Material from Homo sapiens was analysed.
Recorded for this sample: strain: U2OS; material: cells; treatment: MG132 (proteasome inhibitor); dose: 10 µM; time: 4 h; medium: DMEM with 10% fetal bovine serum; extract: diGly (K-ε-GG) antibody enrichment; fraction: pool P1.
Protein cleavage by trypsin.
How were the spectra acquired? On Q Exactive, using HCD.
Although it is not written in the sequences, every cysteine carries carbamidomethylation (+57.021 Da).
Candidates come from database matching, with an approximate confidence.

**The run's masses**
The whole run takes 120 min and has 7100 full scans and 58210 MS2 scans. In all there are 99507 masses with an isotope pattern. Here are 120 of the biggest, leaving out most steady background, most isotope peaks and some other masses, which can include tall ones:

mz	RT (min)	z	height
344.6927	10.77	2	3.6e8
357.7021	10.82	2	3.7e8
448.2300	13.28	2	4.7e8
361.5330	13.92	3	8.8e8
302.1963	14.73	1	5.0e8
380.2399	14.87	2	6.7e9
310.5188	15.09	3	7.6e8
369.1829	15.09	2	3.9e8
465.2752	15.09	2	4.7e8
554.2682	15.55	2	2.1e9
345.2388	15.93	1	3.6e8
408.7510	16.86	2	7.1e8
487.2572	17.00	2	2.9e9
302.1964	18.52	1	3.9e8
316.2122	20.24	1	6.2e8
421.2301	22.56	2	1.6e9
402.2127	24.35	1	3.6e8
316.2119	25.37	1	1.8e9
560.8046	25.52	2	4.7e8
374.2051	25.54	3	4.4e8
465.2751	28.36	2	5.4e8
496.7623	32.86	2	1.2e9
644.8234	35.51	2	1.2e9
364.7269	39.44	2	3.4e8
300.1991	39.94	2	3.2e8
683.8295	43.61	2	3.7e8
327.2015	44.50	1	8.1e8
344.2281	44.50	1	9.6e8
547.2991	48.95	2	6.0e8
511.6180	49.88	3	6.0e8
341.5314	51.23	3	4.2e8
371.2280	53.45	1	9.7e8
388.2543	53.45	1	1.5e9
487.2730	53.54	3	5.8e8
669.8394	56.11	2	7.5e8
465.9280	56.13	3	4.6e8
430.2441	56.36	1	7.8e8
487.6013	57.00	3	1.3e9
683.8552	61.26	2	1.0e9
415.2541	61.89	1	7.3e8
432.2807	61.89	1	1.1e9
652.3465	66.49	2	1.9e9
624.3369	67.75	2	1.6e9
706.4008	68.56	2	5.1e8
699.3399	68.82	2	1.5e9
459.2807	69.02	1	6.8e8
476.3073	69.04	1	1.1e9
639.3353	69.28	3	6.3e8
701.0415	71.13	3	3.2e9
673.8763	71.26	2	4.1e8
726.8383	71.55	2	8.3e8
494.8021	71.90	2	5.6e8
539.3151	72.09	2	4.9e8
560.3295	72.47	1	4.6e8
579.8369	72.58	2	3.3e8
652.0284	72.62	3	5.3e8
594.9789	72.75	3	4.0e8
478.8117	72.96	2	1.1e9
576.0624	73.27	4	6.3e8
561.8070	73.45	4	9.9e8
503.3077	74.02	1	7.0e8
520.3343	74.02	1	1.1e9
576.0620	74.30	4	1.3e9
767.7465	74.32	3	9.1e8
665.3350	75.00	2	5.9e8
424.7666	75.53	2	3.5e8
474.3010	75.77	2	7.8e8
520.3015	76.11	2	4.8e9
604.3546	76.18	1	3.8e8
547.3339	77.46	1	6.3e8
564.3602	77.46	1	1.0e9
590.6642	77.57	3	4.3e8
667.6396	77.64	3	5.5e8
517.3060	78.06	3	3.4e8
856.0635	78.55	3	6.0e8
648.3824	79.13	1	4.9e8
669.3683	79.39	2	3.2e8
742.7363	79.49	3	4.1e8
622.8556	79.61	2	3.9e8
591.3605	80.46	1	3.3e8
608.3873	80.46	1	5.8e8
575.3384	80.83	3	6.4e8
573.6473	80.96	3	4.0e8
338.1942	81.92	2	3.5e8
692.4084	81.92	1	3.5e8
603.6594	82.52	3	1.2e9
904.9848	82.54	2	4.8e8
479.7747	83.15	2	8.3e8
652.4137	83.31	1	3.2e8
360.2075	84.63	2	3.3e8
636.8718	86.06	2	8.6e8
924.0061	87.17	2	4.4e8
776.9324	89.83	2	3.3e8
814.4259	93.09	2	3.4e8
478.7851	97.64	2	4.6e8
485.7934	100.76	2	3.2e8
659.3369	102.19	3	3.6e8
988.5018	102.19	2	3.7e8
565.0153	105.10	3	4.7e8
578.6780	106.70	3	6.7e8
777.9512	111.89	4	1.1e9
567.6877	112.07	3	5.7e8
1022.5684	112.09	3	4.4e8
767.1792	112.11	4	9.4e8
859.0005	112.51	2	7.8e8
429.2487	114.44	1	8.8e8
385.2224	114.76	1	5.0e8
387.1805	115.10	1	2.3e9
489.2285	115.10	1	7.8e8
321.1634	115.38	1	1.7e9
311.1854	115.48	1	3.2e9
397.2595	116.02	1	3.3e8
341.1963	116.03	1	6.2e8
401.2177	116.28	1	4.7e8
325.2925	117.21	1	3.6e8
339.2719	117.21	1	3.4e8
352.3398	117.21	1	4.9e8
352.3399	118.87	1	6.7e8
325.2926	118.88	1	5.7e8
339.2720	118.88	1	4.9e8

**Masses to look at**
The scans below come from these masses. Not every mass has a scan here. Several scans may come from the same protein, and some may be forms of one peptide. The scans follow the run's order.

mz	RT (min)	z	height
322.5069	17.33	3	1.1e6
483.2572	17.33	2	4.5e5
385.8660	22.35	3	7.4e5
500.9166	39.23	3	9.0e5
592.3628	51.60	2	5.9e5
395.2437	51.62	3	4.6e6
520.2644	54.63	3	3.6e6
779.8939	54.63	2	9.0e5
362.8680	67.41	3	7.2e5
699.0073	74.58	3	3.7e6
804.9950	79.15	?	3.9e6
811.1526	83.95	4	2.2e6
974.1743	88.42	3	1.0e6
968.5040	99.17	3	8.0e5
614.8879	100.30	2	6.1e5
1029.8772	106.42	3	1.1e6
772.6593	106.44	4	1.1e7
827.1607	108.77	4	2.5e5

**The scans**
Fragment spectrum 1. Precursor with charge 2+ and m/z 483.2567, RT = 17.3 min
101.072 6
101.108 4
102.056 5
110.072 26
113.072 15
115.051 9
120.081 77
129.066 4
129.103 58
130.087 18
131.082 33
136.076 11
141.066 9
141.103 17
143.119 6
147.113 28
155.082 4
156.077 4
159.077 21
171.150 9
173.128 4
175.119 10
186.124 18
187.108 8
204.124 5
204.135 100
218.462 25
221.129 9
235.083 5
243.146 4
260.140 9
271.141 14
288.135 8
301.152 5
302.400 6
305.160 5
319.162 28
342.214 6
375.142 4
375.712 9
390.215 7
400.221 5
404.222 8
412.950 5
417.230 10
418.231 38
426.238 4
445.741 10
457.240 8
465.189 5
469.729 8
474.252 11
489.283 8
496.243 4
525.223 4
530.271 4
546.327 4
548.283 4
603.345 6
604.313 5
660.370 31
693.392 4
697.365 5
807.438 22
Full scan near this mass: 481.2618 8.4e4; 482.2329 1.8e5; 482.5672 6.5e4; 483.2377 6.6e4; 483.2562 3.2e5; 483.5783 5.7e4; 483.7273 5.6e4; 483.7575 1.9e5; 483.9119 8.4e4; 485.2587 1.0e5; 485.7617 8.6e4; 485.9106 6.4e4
Fragment annotation:
  147.11 y1
  204.14 y2
  319.16 y3
  418.23 y4
  660.37 y5
  807.44 y6
  404.22 y6^2
  159.08 b2
  548.28 b4
  129.10 y1-18
  130.09 y1-17
  186.12 y2-18
  187.11 y2-17
  301.15 y3-18
  400.22 y4-18
  445.74 y7-18^2
  141.07 b2-18
  288.14 b3-18
  530.27 b4-18
  131.08 a2
  474.25 precursor-18^2
  342.21 internal-K[+114.0429]V
  390.22 internal-FK[+114.0429]
  457.24 internal-K[+114.0429]VD
  489.28 internal-FK[+114.0429]V
  604.31 internal-FK[+114.0429]VD
  101.11 imm(K)
  120.08 imm(F)
Potential peptides: {"GTFK[+114.0429]VDGK": "99%"}

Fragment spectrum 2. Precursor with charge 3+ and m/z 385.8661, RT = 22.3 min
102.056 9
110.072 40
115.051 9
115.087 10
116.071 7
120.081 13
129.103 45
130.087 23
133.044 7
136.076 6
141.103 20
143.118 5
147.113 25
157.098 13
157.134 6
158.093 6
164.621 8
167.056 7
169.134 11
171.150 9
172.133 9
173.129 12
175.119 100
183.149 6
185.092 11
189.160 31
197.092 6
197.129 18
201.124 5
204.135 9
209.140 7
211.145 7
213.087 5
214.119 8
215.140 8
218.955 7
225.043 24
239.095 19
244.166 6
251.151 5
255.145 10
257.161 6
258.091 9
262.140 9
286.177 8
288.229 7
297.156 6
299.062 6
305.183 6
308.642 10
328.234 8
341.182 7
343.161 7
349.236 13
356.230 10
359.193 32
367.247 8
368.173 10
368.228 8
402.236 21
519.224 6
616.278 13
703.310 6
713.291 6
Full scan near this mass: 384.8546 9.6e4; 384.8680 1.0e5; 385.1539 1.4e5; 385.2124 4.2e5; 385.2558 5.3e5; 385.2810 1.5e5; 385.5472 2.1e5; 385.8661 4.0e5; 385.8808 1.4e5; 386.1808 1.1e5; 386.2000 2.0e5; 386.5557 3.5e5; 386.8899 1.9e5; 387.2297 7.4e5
Fragment annotation:
  147.11 y1
  262.14 y2
  359.19 y3
  519.22 y4
  616.28 y5
  308.64 y5^2
  703.31 y6
  356.23 b2
  129.10 y1-18
  130.09 y1-17
  341.18 y3-18
  328.23 a2
  133.04 imm(C(cam))
Potential peptides: {"K[+114.0429]LPSPCPDK": "99%"}

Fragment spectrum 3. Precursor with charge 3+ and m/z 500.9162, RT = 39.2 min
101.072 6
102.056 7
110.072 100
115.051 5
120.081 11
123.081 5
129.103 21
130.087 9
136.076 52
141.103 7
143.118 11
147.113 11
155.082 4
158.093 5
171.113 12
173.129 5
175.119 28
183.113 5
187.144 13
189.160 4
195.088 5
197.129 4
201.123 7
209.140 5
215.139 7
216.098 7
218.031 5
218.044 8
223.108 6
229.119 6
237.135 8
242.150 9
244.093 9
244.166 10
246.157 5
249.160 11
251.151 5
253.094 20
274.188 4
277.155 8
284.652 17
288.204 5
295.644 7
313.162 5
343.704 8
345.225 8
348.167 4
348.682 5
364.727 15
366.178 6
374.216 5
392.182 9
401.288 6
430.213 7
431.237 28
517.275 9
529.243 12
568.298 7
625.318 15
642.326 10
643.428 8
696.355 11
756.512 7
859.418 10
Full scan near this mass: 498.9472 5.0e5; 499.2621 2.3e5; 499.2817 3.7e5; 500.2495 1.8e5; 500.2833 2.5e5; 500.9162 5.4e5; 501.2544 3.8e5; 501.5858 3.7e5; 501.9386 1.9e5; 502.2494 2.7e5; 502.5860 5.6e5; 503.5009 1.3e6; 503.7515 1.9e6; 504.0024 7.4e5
Fragment annotation:
  175.12 y1
  246.16 y2
  374.22 y4
  431.24 y5
  568.30 y6
  284.65 y6^2
  625.32 y7
  313.16 y7^2
  696.36 y8
  348.68 y8^2
  859.42 y9
  430.21 y9^2
  253.09 b2
  366.18 b3
  529.24 b4
  642.33 b5
  158.09 y1-17
  348.17 b3-18
  195.09 internal-GH
  201.12 internal-DL-28
  229.12 internal-DL
  249.16 internal-LY-28
  277.16 internal-LY
  392.18 internal-DLY
  110.07 imm(H)
  136.08 imm(Y)
Potential peptides: {"HDLYIYAGHGAGAR": "99%"}

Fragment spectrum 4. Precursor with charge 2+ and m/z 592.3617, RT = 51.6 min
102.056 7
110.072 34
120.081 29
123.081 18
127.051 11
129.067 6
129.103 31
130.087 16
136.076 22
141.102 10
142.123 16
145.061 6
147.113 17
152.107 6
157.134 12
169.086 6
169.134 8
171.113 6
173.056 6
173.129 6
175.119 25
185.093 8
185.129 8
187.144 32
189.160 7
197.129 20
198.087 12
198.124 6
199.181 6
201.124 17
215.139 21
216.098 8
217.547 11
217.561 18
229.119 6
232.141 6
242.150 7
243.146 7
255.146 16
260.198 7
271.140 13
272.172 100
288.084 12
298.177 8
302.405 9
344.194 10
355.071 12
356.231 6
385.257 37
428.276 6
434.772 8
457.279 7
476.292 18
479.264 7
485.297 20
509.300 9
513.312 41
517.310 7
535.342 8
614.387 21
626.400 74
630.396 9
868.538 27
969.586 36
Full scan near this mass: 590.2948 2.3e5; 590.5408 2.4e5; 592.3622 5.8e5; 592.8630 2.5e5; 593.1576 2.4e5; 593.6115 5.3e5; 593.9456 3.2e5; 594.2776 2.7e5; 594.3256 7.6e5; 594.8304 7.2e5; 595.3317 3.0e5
Fragment annotation:
  175.12 y1
  272.17 y2
  385.26 y3
  513.31 y4
  626.40 y5
  868.54 y6
  434.77 y6^2
  969.59 y7
  485.30 y7^2
  215.14 b2
  255.15 y2-17
  476.29 y7-18^2
  197.13 b2-18
  298.18 b3-18
  187.14 a2
  242.15 internal-LQ
  344.19 internal-TK[+114.0429]
  356.23 internal-K[+114.0429]L
  457.28 internal-TK[+114.0429]L
Potential peptides: {"LTTK[+114.0429]LQIPR": "99%"}

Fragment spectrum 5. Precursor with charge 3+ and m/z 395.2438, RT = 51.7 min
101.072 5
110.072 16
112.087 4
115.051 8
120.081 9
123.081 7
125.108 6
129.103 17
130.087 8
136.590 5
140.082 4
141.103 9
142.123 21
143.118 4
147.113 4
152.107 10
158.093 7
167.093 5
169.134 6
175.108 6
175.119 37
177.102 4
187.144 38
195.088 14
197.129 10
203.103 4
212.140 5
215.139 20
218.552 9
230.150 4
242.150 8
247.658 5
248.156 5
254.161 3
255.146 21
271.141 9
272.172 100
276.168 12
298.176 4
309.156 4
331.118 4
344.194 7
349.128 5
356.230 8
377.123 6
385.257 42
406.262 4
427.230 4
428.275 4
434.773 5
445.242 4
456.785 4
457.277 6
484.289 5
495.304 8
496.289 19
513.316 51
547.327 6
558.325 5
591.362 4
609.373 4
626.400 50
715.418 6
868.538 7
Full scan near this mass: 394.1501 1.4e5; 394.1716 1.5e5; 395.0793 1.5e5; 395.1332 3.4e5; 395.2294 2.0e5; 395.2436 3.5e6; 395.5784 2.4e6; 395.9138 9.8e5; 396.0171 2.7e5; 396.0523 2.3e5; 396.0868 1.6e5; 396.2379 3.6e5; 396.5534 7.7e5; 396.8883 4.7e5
Same neutral mass as scan 4, in a different charge state and at about the same time. Shared peaks include scan 4's b2, y1, y2, y3, y4, y5, y6 and y6^2.
Fragment annotation:
  175.12 y1
  272.17 y2
  136.59 y2^2
  385.26 y3
  513.32 y4
  626.40 y5
  868.54 y6
  434.77 y6^2
  215.14 b2
  558.33 b4
  456.79 b7^2
  158.09 y1-17
  254.16 y2-18
  255.15 y2-17
  495.30 y4-18
  496.29 y4-17
  609.37 y5-17
  197.13 b2-18
  298.18 b3-18
  187.14 a2
  175.11 internal-TT-28
  203.10 internal-TT
  242.15 internal-LQ
  344.19 internal-TK[+114.0429]
  356.23 internal-K[+114.0429]L
  427.23 internal-TTK[+114.0429]-18
  445.24 internal-TTK[+114.0429]
  457.28 internal-TK[+114.0429]L
  484.29 internal-K[+114.0429]LQ
  101.07 imm(Q)
  112.09 imm(R-17)
Potential peptides: {"LTTK[+114.0429]LQIPR": "99%"}

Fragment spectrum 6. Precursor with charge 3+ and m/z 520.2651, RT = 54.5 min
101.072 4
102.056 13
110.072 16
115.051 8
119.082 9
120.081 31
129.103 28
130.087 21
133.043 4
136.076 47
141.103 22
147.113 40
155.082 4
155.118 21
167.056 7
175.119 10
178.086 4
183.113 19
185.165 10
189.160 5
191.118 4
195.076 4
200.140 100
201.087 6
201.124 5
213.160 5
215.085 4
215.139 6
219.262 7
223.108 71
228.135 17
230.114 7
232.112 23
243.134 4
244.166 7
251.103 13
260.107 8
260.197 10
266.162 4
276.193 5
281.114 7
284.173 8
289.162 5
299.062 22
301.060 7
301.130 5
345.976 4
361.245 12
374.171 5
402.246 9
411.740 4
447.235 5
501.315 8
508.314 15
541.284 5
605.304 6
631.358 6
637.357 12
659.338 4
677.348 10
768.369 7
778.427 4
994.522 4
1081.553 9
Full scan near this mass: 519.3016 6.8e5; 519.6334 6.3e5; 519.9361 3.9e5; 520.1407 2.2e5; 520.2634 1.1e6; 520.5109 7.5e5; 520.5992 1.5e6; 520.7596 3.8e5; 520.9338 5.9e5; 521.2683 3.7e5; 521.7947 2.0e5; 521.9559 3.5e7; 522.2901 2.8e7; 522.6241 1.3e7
Fragment annotation:
  147.11 y1
  260.20 y2
  361.25 y3
  508.31 y4
  637.36 y5
  994.52 y7
  1081.55 y8
  541.28 y8^2
  228.14 b2
  129.10 y1-18
  130.09 y1-17
  200.14 a2
  102.06 imm(E)
  120.08 imm(F)
  136.08 imm(Y)
Potential peptides: {"NISYSDK[+114.0429]EFTIK": "99%"}

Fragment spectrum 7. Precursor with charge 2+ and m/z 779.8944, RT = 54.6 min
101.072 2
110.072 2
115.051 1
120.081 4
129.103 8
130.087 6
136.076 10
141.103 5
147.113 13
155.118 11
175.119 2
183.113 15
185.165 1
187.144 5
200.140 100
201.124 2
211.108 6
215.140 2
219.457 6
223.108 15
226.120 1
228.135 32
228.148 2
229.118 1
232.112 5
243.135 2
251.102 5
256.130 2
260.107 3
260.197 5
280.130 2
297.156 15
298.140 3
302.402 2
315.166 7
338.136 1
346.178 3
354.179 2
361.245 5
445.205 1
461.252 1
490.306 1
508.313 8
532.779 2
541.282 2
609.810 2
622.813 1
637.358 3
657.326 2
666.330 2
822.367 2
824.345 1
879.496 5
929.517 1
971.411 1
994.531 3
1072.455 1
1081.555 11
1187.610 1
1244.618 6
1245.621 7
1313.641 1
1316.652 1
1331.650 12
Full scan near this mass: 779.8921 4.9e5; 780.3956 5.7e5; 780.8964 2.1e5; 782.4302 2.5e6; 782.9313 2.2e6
Same neutral mass as scan 6, in a different charge state and at about the same time. Shared peaks include scan 6's y1, y2, y3, y4, y5, y7, y8 and y8^2.
Fragment annotation:
  147.11 y1
  260.20 y2
  361.25 y3
  508.31 y4
  637.36 y5
  879.50 y6
  994.53 y7
  1081.56 y8
  541.28 y8^2
  1244.62 y9
  622.81 y9^2
  1331.65 y10
  666.33 y10^2
  228.14 b2
  315.17 b3
  129.10 y1-18
  130.09 y1-17
  490.31 y4-18
  1313.64 y10-18
  657.33 y10-18^2
  211.11 b2-17
  297.16 b3-18
  298.14 b3-17
  200.14 a2
  183.11 internal-IS-18
  187.14 internal-TI-28
  201.12 internal-IS
  215.14 internal-TI
  223.11 internal-SY-28
  251.10 internal-SY
  338.14 internal-SYS
  445.21 internal-SDK[+114.0429]
  120.08 imm(F)
  136.08 imm(Y)
  1245.62 y9 isotope
Potential peptides: {"NISYSDK[+114.0429]EFTIK": "99%"}

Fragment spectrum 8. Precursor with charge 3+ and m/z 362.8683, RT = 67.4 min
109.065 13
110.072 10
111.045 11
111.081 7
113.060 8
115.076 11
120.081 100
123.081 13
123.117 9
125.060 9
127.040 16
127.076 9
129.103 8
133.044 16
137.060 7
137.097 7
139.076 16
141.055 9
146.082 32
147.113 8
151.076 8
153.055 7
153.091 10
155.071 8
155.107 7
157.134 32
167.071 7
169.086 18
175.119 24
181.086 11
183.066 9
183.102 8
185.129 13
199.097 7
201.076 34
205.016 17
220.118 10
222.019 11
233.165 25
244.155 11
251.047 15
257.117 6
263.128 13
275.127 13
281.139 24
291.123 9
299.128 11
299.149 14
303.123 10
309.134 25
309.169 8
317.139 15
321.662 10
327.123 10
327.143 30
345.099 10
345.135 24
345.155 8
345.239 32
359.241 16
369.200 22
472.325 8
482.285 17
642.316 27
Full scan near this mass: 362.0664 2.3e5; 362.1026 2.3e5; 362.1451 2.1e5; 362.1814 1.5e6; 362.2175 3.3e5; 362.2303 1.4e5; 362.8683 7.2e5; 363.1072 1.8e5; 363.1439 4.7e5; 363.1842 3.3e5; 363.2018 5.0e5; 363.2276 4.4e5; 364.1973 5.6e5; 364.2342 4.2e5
Fragment annotation:
  175.12 y1
  369.20 y3
  482.29 y4
  642.32 y5
  321.66 y5^2
  233.17 a2
  110.07 imm(H)
  120.08 imm(F)
  133.04 imm(C(cam))
Potential peptides: {"FLALCLGHR": "98%"}

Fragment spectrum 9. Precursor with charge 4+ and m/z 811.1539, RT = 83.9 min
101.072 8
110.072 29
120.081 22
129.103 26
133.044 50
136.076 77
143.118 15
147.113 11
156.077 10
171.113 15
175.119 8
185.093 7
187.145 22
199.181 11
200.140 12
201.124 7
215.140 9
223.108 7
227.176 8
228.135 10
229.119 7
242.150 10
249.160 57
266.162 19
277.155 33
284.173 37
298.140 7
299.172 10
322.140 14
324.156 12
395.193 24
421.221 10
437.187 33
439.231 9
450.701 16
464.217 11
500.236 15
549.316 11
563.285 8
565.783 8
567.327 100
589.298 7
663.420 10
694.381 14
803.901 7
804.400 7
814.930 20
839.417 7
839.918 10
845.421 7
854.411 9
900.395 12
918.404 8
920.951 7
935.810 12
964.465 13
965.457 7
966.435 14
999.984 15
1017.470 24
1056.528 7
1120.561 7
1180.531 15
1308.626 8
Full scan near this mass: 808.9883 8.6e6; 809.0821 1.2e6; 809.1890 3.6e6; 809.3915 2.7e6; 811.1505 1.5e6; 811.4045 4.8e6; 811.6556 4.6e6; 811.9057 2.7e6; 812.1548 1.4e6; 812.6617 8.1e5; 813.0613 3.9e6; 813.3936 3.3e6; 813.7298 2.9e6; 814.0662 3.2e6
Fragment annotation:
  147.11 y1
  284.17 y2
  567.33 y5
  845.42 y7
  1180.53 y10
  1308.63 y11
  803.90 y14^2
  839.42 y15^2
  920.95 y16^2
  964.47 y17^2
  999.98 y18^2
  1056.53 y19^2
  935.81 y26^3
  277.16 b2
  437.19 b3
  918.40 b8
  1017.47 b9
  129.10 y1-18
  266.16 y2-18
  549.32 y5-18
  500.24 y9-18^2
  900.40 b8-18
  249.16 a2
  143.12 internal-AV-28
  171.11 internal-AV
  185.09 internal-PS
  199.18 internal-LL-28
  200.14 internal-AK
  227.18 internal-LL
  228.14 internal-VQ
  298.14 internal-PEA
  299.17 internal-AVQ
  322.14 internal-ASY
  324.16 internal-PPE
  395.19 internal-PPEA
  421.22 internal-PSVH
  464.22 internal-KYGD
  101.07 imm(Q)
  110.07 imm(H)
  133.04 imm(C(cam))
  136.08 imm(Y)
  804.40 y14^2 isotope
  839.92 y15^2 isotope
Potential peptides: {"IYCPPEASVLLASYAVQAKYGDYDPSVHK": "99%"}

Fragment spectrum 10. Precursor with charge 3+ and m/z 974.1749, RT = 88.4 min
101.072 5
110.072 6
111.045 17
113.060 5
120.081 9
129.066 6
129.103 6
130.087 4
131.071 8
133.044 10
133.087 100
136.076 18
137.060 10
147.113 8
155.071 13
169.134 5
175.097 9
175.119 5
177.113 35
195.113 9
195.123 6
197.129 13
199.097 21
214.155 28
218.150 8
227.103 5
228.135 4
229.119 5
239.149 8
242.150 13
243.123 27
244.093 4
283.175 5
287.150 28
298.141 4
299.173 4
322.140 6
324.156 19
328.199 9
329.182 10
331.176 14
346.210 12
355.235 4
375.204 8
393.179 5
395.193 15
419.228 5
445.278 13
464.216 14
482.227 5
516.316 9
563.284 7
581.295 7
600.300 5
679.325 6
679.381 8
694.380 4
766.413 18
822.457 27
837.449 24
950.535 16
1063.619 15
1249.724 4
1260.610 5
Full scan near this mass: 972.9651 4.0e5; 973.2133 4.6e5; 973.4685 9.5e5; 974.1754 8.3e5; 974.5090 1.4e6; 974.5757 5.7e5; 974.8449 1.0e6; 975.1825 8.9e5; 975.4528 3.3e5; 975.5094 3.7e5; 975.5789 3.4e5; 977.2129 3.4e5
Fragment annotation:
  147.11 y1
  218.15 y2
  346.21 y3
  445.28 y4
  516.32 y5
  679.38 y6
  766.41 y7
  837.45 y8
  419.23 y8^2
  950.54 y9
  1063.62 y10
  1249.72 y12
  822.46 y16^2
  242.15 b2
  355.24 b3
  129.10 y1-18
  130.09 y1-17
  328.20 y3-18
  329.18 y3-17
  581.30 b5-18
  679.33 b10-17^2
  101.07 a1
  214.16 a2
  298.14 internal-PEA
  299.17 internal-AVQ
  322.14 internal-ASY
  324.16 internal-PPE
  393.18 internal-ASYA
  395.19 internal-PPEA
  482.23 internal-PPEAS
  600.30 internal-LDEK[+114.0429]
  133.04 imm(C(cam))
  136.08 imm(Y)
Potential peptides: {"QILDEK[+114.0429]IYCPPEASVLLASYAVQAK": "99%"}

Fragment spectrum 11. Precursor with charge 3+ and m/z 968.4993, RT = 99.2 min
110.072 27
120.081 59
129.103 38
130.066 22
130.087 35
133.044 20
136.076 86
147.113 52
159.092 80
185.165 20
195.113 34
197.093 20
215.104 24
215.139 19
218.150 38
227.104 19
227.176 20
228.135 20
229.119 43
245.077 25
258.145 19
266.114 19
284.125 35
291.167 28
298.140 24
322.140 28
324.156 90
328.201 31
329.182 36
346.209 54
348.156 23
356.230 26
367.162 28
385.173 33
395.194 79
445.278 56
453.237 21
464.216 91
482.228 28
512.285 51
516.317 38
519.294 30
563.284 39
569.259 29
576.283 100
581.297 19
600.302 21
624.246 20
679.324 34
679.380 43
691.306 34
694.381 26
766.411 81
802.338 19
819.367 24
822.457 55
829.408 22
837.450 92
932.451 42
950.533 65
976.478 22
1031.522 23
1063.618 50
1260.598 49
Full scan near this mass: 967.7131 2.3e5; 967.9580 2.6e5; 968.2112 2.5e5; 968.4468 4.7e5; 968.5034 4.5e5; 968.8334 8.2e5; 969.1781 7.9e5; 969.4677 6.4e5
Compared with scan 10, the neutral mass is about 17.03 Da lighter. Recurring here: scan 10's y4, y5, y6, y7, y8, y9, y10 and y16^2.
Fragment annotation:
  147.11 y1
  218.15 y2
  346.21 y3
  445.28 y4
  516.32 y5
  679.38 y6
  766.41 y7
  837.45 y8
  950.53 y9
  1063.62 y10
  822.46 y16^2
  453.24 b4
  1260.60 b9
  679.32 b10^2
  129.10 y1-18
  130.09 y1-17
  328.20 y3-18
  329.18 y3-17
  258.15 internal-ASV
  298.14 internal-PEA
  322.14 internal-ASY
  324.16 internal-PPE
  385.17 internal-PEAS
  395.19 internal-PPEA
  482.23 internal-PPEAS
  519.29 internal-K[+114.0429]IY
  581.30 internal-PPEASV
  600.30 internal-LDEK[+114.0429]
  133.04 imm(C(cam))
  136.08 imm(Y)
Potential peptides: {"[-17.0265]-QILDEK[+114.0429]IYCPPEASVLLASYAVQAK": "99%"}
Probably co-isolated: TTYFEIFTAGAGTGEVEVVIQDPM[+15.9949]GQK (3+, m/z 968.80): y5 576.28, y6 691.31, y7 819.37, y8 932.45, y9 1031.52

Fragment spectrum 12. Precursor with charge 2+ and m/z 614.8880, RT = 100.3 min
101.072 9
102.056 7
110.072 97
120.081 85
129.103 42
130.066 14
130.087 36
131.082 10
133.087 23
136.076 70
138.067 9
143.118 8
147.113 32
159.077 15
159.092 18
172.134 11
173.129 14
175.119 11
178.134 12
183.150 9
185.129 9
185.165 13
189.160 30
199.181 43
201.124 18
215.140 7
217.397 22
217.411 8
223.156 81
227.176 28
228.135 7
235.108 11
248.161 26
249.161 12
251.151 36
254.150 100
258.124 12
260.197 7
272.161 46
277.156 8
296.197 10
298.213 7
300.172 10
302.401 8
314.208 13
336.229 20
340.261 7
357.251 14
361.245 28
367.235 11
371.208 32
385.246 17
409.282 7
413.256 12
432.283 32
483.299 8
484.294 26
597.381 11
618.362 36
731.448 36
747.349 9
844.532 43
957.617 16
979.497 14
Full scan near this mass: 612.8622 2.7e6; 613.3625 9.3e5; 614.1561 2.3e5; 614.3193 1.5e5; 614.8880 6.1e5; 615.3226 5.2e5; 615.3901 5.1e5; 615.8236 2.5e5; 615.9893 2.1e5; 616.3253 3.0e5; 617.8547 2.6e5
Fragment annotation:
  147.11 y1
  248.16 y2
  361.25 y3
  432.28 y4
  618.36 y5
  731.45 y6
  844.53 y7
  957.62 y8
  159.08 b2
  272.16 b3
  385.25 b4
  129.10 y1-18
  130.09 y1-17
  254.15 b3-18
  367.24 b4-18
  131.08 a2
  357.25 a4
  296.20 internal-SLL-18
  314.21 internal-SLL
  340.26 internal-LLL
  371.21 internal-IWA
  413.26 internal-LIW
  484.29 internal-LIWA
  159.09 imm(W)
Potential peptides: {"ASLLLIWALTK": "99%"}

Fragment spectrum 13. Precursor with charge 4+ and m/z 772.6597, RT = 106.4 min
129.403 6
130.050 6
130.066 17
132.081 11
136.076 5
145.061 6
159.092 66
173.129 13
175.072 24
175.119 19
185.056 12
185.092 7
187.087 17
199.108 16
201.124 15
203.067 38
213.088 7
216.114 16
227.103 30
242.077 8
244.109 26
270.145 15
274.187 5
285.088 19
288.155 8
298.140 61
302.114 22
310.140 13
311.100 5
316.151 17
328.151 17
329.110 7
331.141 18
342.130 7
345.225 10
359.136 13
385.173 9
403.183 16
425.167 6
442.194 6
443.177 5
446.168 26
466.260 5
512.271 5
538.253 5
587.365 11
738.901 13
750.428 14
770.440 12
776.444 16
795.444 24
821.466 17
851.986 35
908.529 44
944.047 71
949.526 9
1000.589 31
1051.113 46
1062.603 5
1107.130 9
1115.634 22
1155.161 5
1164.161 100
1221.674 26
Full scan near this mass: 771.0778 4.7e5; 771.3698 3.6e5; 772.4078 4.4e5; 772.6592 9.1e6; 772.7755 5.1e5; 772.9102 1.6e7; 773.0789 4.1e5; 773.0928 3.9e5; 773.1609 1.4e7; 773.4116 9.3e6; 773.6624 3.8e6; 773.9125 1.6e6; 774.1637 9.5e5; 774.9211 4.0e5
Fragment annotation:
  175.12 y1
  274.19 y2
  345.23 y3
  587.37 y4
  750.43 y5
  821.47 y6
  949.53 y7
  1062.60 y8
  738.90 y11^2
  795.44 y12^2
  851.99 y13^2
  908.53 y14^2
  944.05 y15^2
  1000.59 y16^2
  1051.11 y17^2
  1115.63 y18^2
  1164.16 y19^2
  776.44 y19^3
  1221.67 y20^2
  203.07 b2
  316.15 b3
  403.18 b4
  1107.13 y18-17^2
  1155.16 y19-18^2
  185.06 b2-18
  298.14 b3-18
  385.17 b4-18
  442.19 b5-18
  175.07 a2
  288.16 a3
  145.06 internal-SG
  173.13 internal-SL-28
  185.09 internal-DP-28
  199.11 internal-PE-28
  201.12 internal-SL
  213.09 internal-DP
  216.11 internal-GW-28
  227.10 internal-PE
  244.11 internal-GW
  302.11 internal-WD
  310.14 internal-PET-18
  328.15 internal-PET
  331.14 internal-SGW
  342.13 internal-DPE
  359.14 internal-GWD
  443.18 internal-DPET
  446.17 internal-SGWD
  512.27 internal-PETLA
  136.08 imm(Y)
  159.09 imm(W)
Potential peptides: {"DSLSGWDPETLALLLREELQAYK[+114.0429]AVR": "99%"}

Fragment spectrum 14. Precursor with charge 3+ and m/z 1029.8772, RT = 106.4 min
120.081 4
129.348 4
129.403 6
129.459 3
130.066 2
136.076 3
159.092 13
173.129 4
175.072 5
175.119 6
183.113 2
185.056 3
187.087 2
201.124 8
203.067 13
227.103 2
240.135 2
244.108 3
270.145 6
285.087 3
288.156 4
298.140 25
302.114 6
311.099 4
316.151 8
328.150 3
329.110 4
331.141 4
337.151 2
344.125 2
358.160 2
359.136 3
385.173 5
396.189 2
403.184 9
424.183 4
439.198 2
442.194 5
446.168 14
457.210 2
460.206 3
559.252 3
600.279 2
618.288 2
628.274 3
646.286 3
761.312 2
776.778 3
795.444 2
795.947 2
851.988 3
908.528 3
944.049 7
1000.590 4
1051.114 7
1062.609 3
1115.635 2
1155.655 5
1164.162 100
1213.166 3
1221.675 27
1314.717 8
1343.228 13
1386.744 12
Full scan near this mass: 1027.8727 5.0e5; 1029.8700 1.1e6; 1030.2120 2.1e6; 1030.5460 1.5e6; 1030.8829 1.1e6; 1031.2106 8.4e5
Same neutral mass as scan 13, at another charge and at about the same time. Recurring here: that scan's y13^2, y14^2, y15^2, y16^2, y17^2, y18^2, y19^2 and y20^2.
Fragment annotation:
  175.12 y1
  1062.61 y8
  795.44 y12^2
  851.99 y13^2
  908.53 y14^2
  944.05 y15^2
  1000.59 y16^2
  1051.11 y17^2
  1115.64 y18^2
  1164.16 y19^2
  1221.68 y20^2
  1314.72 y21^2
  1343.23 y22^2
  1386.74 y23^2
  203.07 b2
  316.15 b3
  403.18 b4
  460.21 b5
  646.29 b6
  761.31 b7
  1155.66 y19-17^2
  1213.17 y20-17^2
  185.06 b2-18
  298.14 b3-18
  385.17 b4-18
  442.19 b5-18
  628.27 b6-18
  175.07 a2
  288.16 a3
  618.29 a6
  173.13 internal-SL-28
  183.11 internal-SL-18
  201.12 internal-SL
  227.10 internal-PE
  244.11 internal-GW
  302.11 internal-WD
  328.15 internal-PET
  331.14 internal-SGW
  359.14 internal-GWD
  446.17 internal-SGWD
  136.08 imm(Y)
  159.09 imm(W)
  795.95 y12^2 isotope
Potential peptides: {"DSLSGWDPETLALLLREELQAYK[+114.0429]AVR": "99%"}

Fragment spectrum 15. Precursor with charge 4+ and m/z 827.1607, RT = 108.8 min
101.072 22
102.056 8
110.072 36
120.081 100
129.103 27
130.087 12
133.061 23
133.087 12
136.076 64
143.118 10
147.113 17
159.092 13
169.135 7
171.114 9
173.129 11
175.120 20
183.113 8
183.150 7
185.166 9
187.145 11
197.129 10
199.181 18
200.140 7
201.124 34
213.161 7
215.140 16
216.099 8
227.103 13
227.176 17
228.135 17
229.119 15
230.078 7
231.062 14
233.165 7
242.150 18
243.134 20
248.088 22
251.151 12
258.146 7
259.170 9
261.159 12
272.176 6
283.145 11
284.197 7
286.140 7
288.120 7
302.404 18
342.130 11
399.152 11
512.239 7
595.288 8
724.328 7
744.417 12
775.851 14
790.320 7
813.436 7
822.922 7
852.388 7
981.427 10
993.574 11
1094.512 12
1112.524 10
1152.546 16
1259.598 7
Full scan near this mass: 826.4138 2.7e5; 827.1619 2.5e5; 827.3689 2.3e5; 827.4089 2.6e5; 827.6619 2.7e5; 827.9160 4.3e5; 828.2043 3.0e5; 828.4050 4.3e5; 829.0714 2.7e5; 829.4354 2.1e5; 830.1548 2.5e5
Fragment annotation: none
Potential peptides: no peptide assigned

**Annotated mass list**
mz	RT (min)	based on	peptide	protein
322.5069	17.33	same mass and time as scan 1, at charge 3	GTFK[+114.0429]VDGK	GALM
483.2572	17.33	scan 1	GTFK[+114.0429]VDGK	GALM
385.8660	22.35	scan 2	K[+114.0429]LPSPCPDK	ESPL1
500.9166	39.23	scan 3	HDLYIYAGHGAGAR	ESPL1
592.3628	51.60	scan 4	LTTK[+114.0429]LQIPR	ESPL1
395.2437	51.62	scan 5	LTTK[+114.0429]LQIPR	ESPL1
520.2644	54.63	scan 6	NISYSDK[+114.0429]EFTIK	NF2
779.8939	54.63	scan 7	NISYSDK[+114.0429]EFTIK	NF2
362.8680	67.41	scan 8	FLALCLGHR	ESPL1
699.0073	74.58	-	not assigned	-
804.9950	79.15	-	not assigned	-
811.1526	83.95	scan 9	IYCPPEASVLLASYAVQAKYGDYDPSVHK	NF2
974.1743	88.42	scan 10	QILDEK[+114.0429]IYCPPEASVLLASYAVQAK	NF2
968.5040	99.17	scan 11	[-17.0265]-QILDEK[+114.0429]IYCPPEASVLLASYAVQAK	NF2
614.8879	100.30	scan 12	ASLLLIWALTK	ESPL1
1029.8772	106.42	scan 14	DSLSGWDPETLALLLREELQAYK[+114.0429]AVR	ESPL1
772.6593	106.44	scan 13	DSLSGWDPETLALLLREELQAYK[+114.0429]AVR	ESPL1
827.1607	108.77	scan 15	not assigned	-

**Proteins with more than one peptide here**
- Scans 2, 3, 4, 5, 8, 12, 13 and 14: 6 peptides of Separin (ESPL1, Q14674). These scans cover residues 571-596, 1017-1025, 1266-1276, 1542-1550, 1603-1611 and 1995-2008 of its 2120 residues.
- Scans 6, 7, 9, 10 and 11: 3 peptides of Merlin (NF2, P35240). These scans cover residues 125-159 and 263-274 of its 595 residues.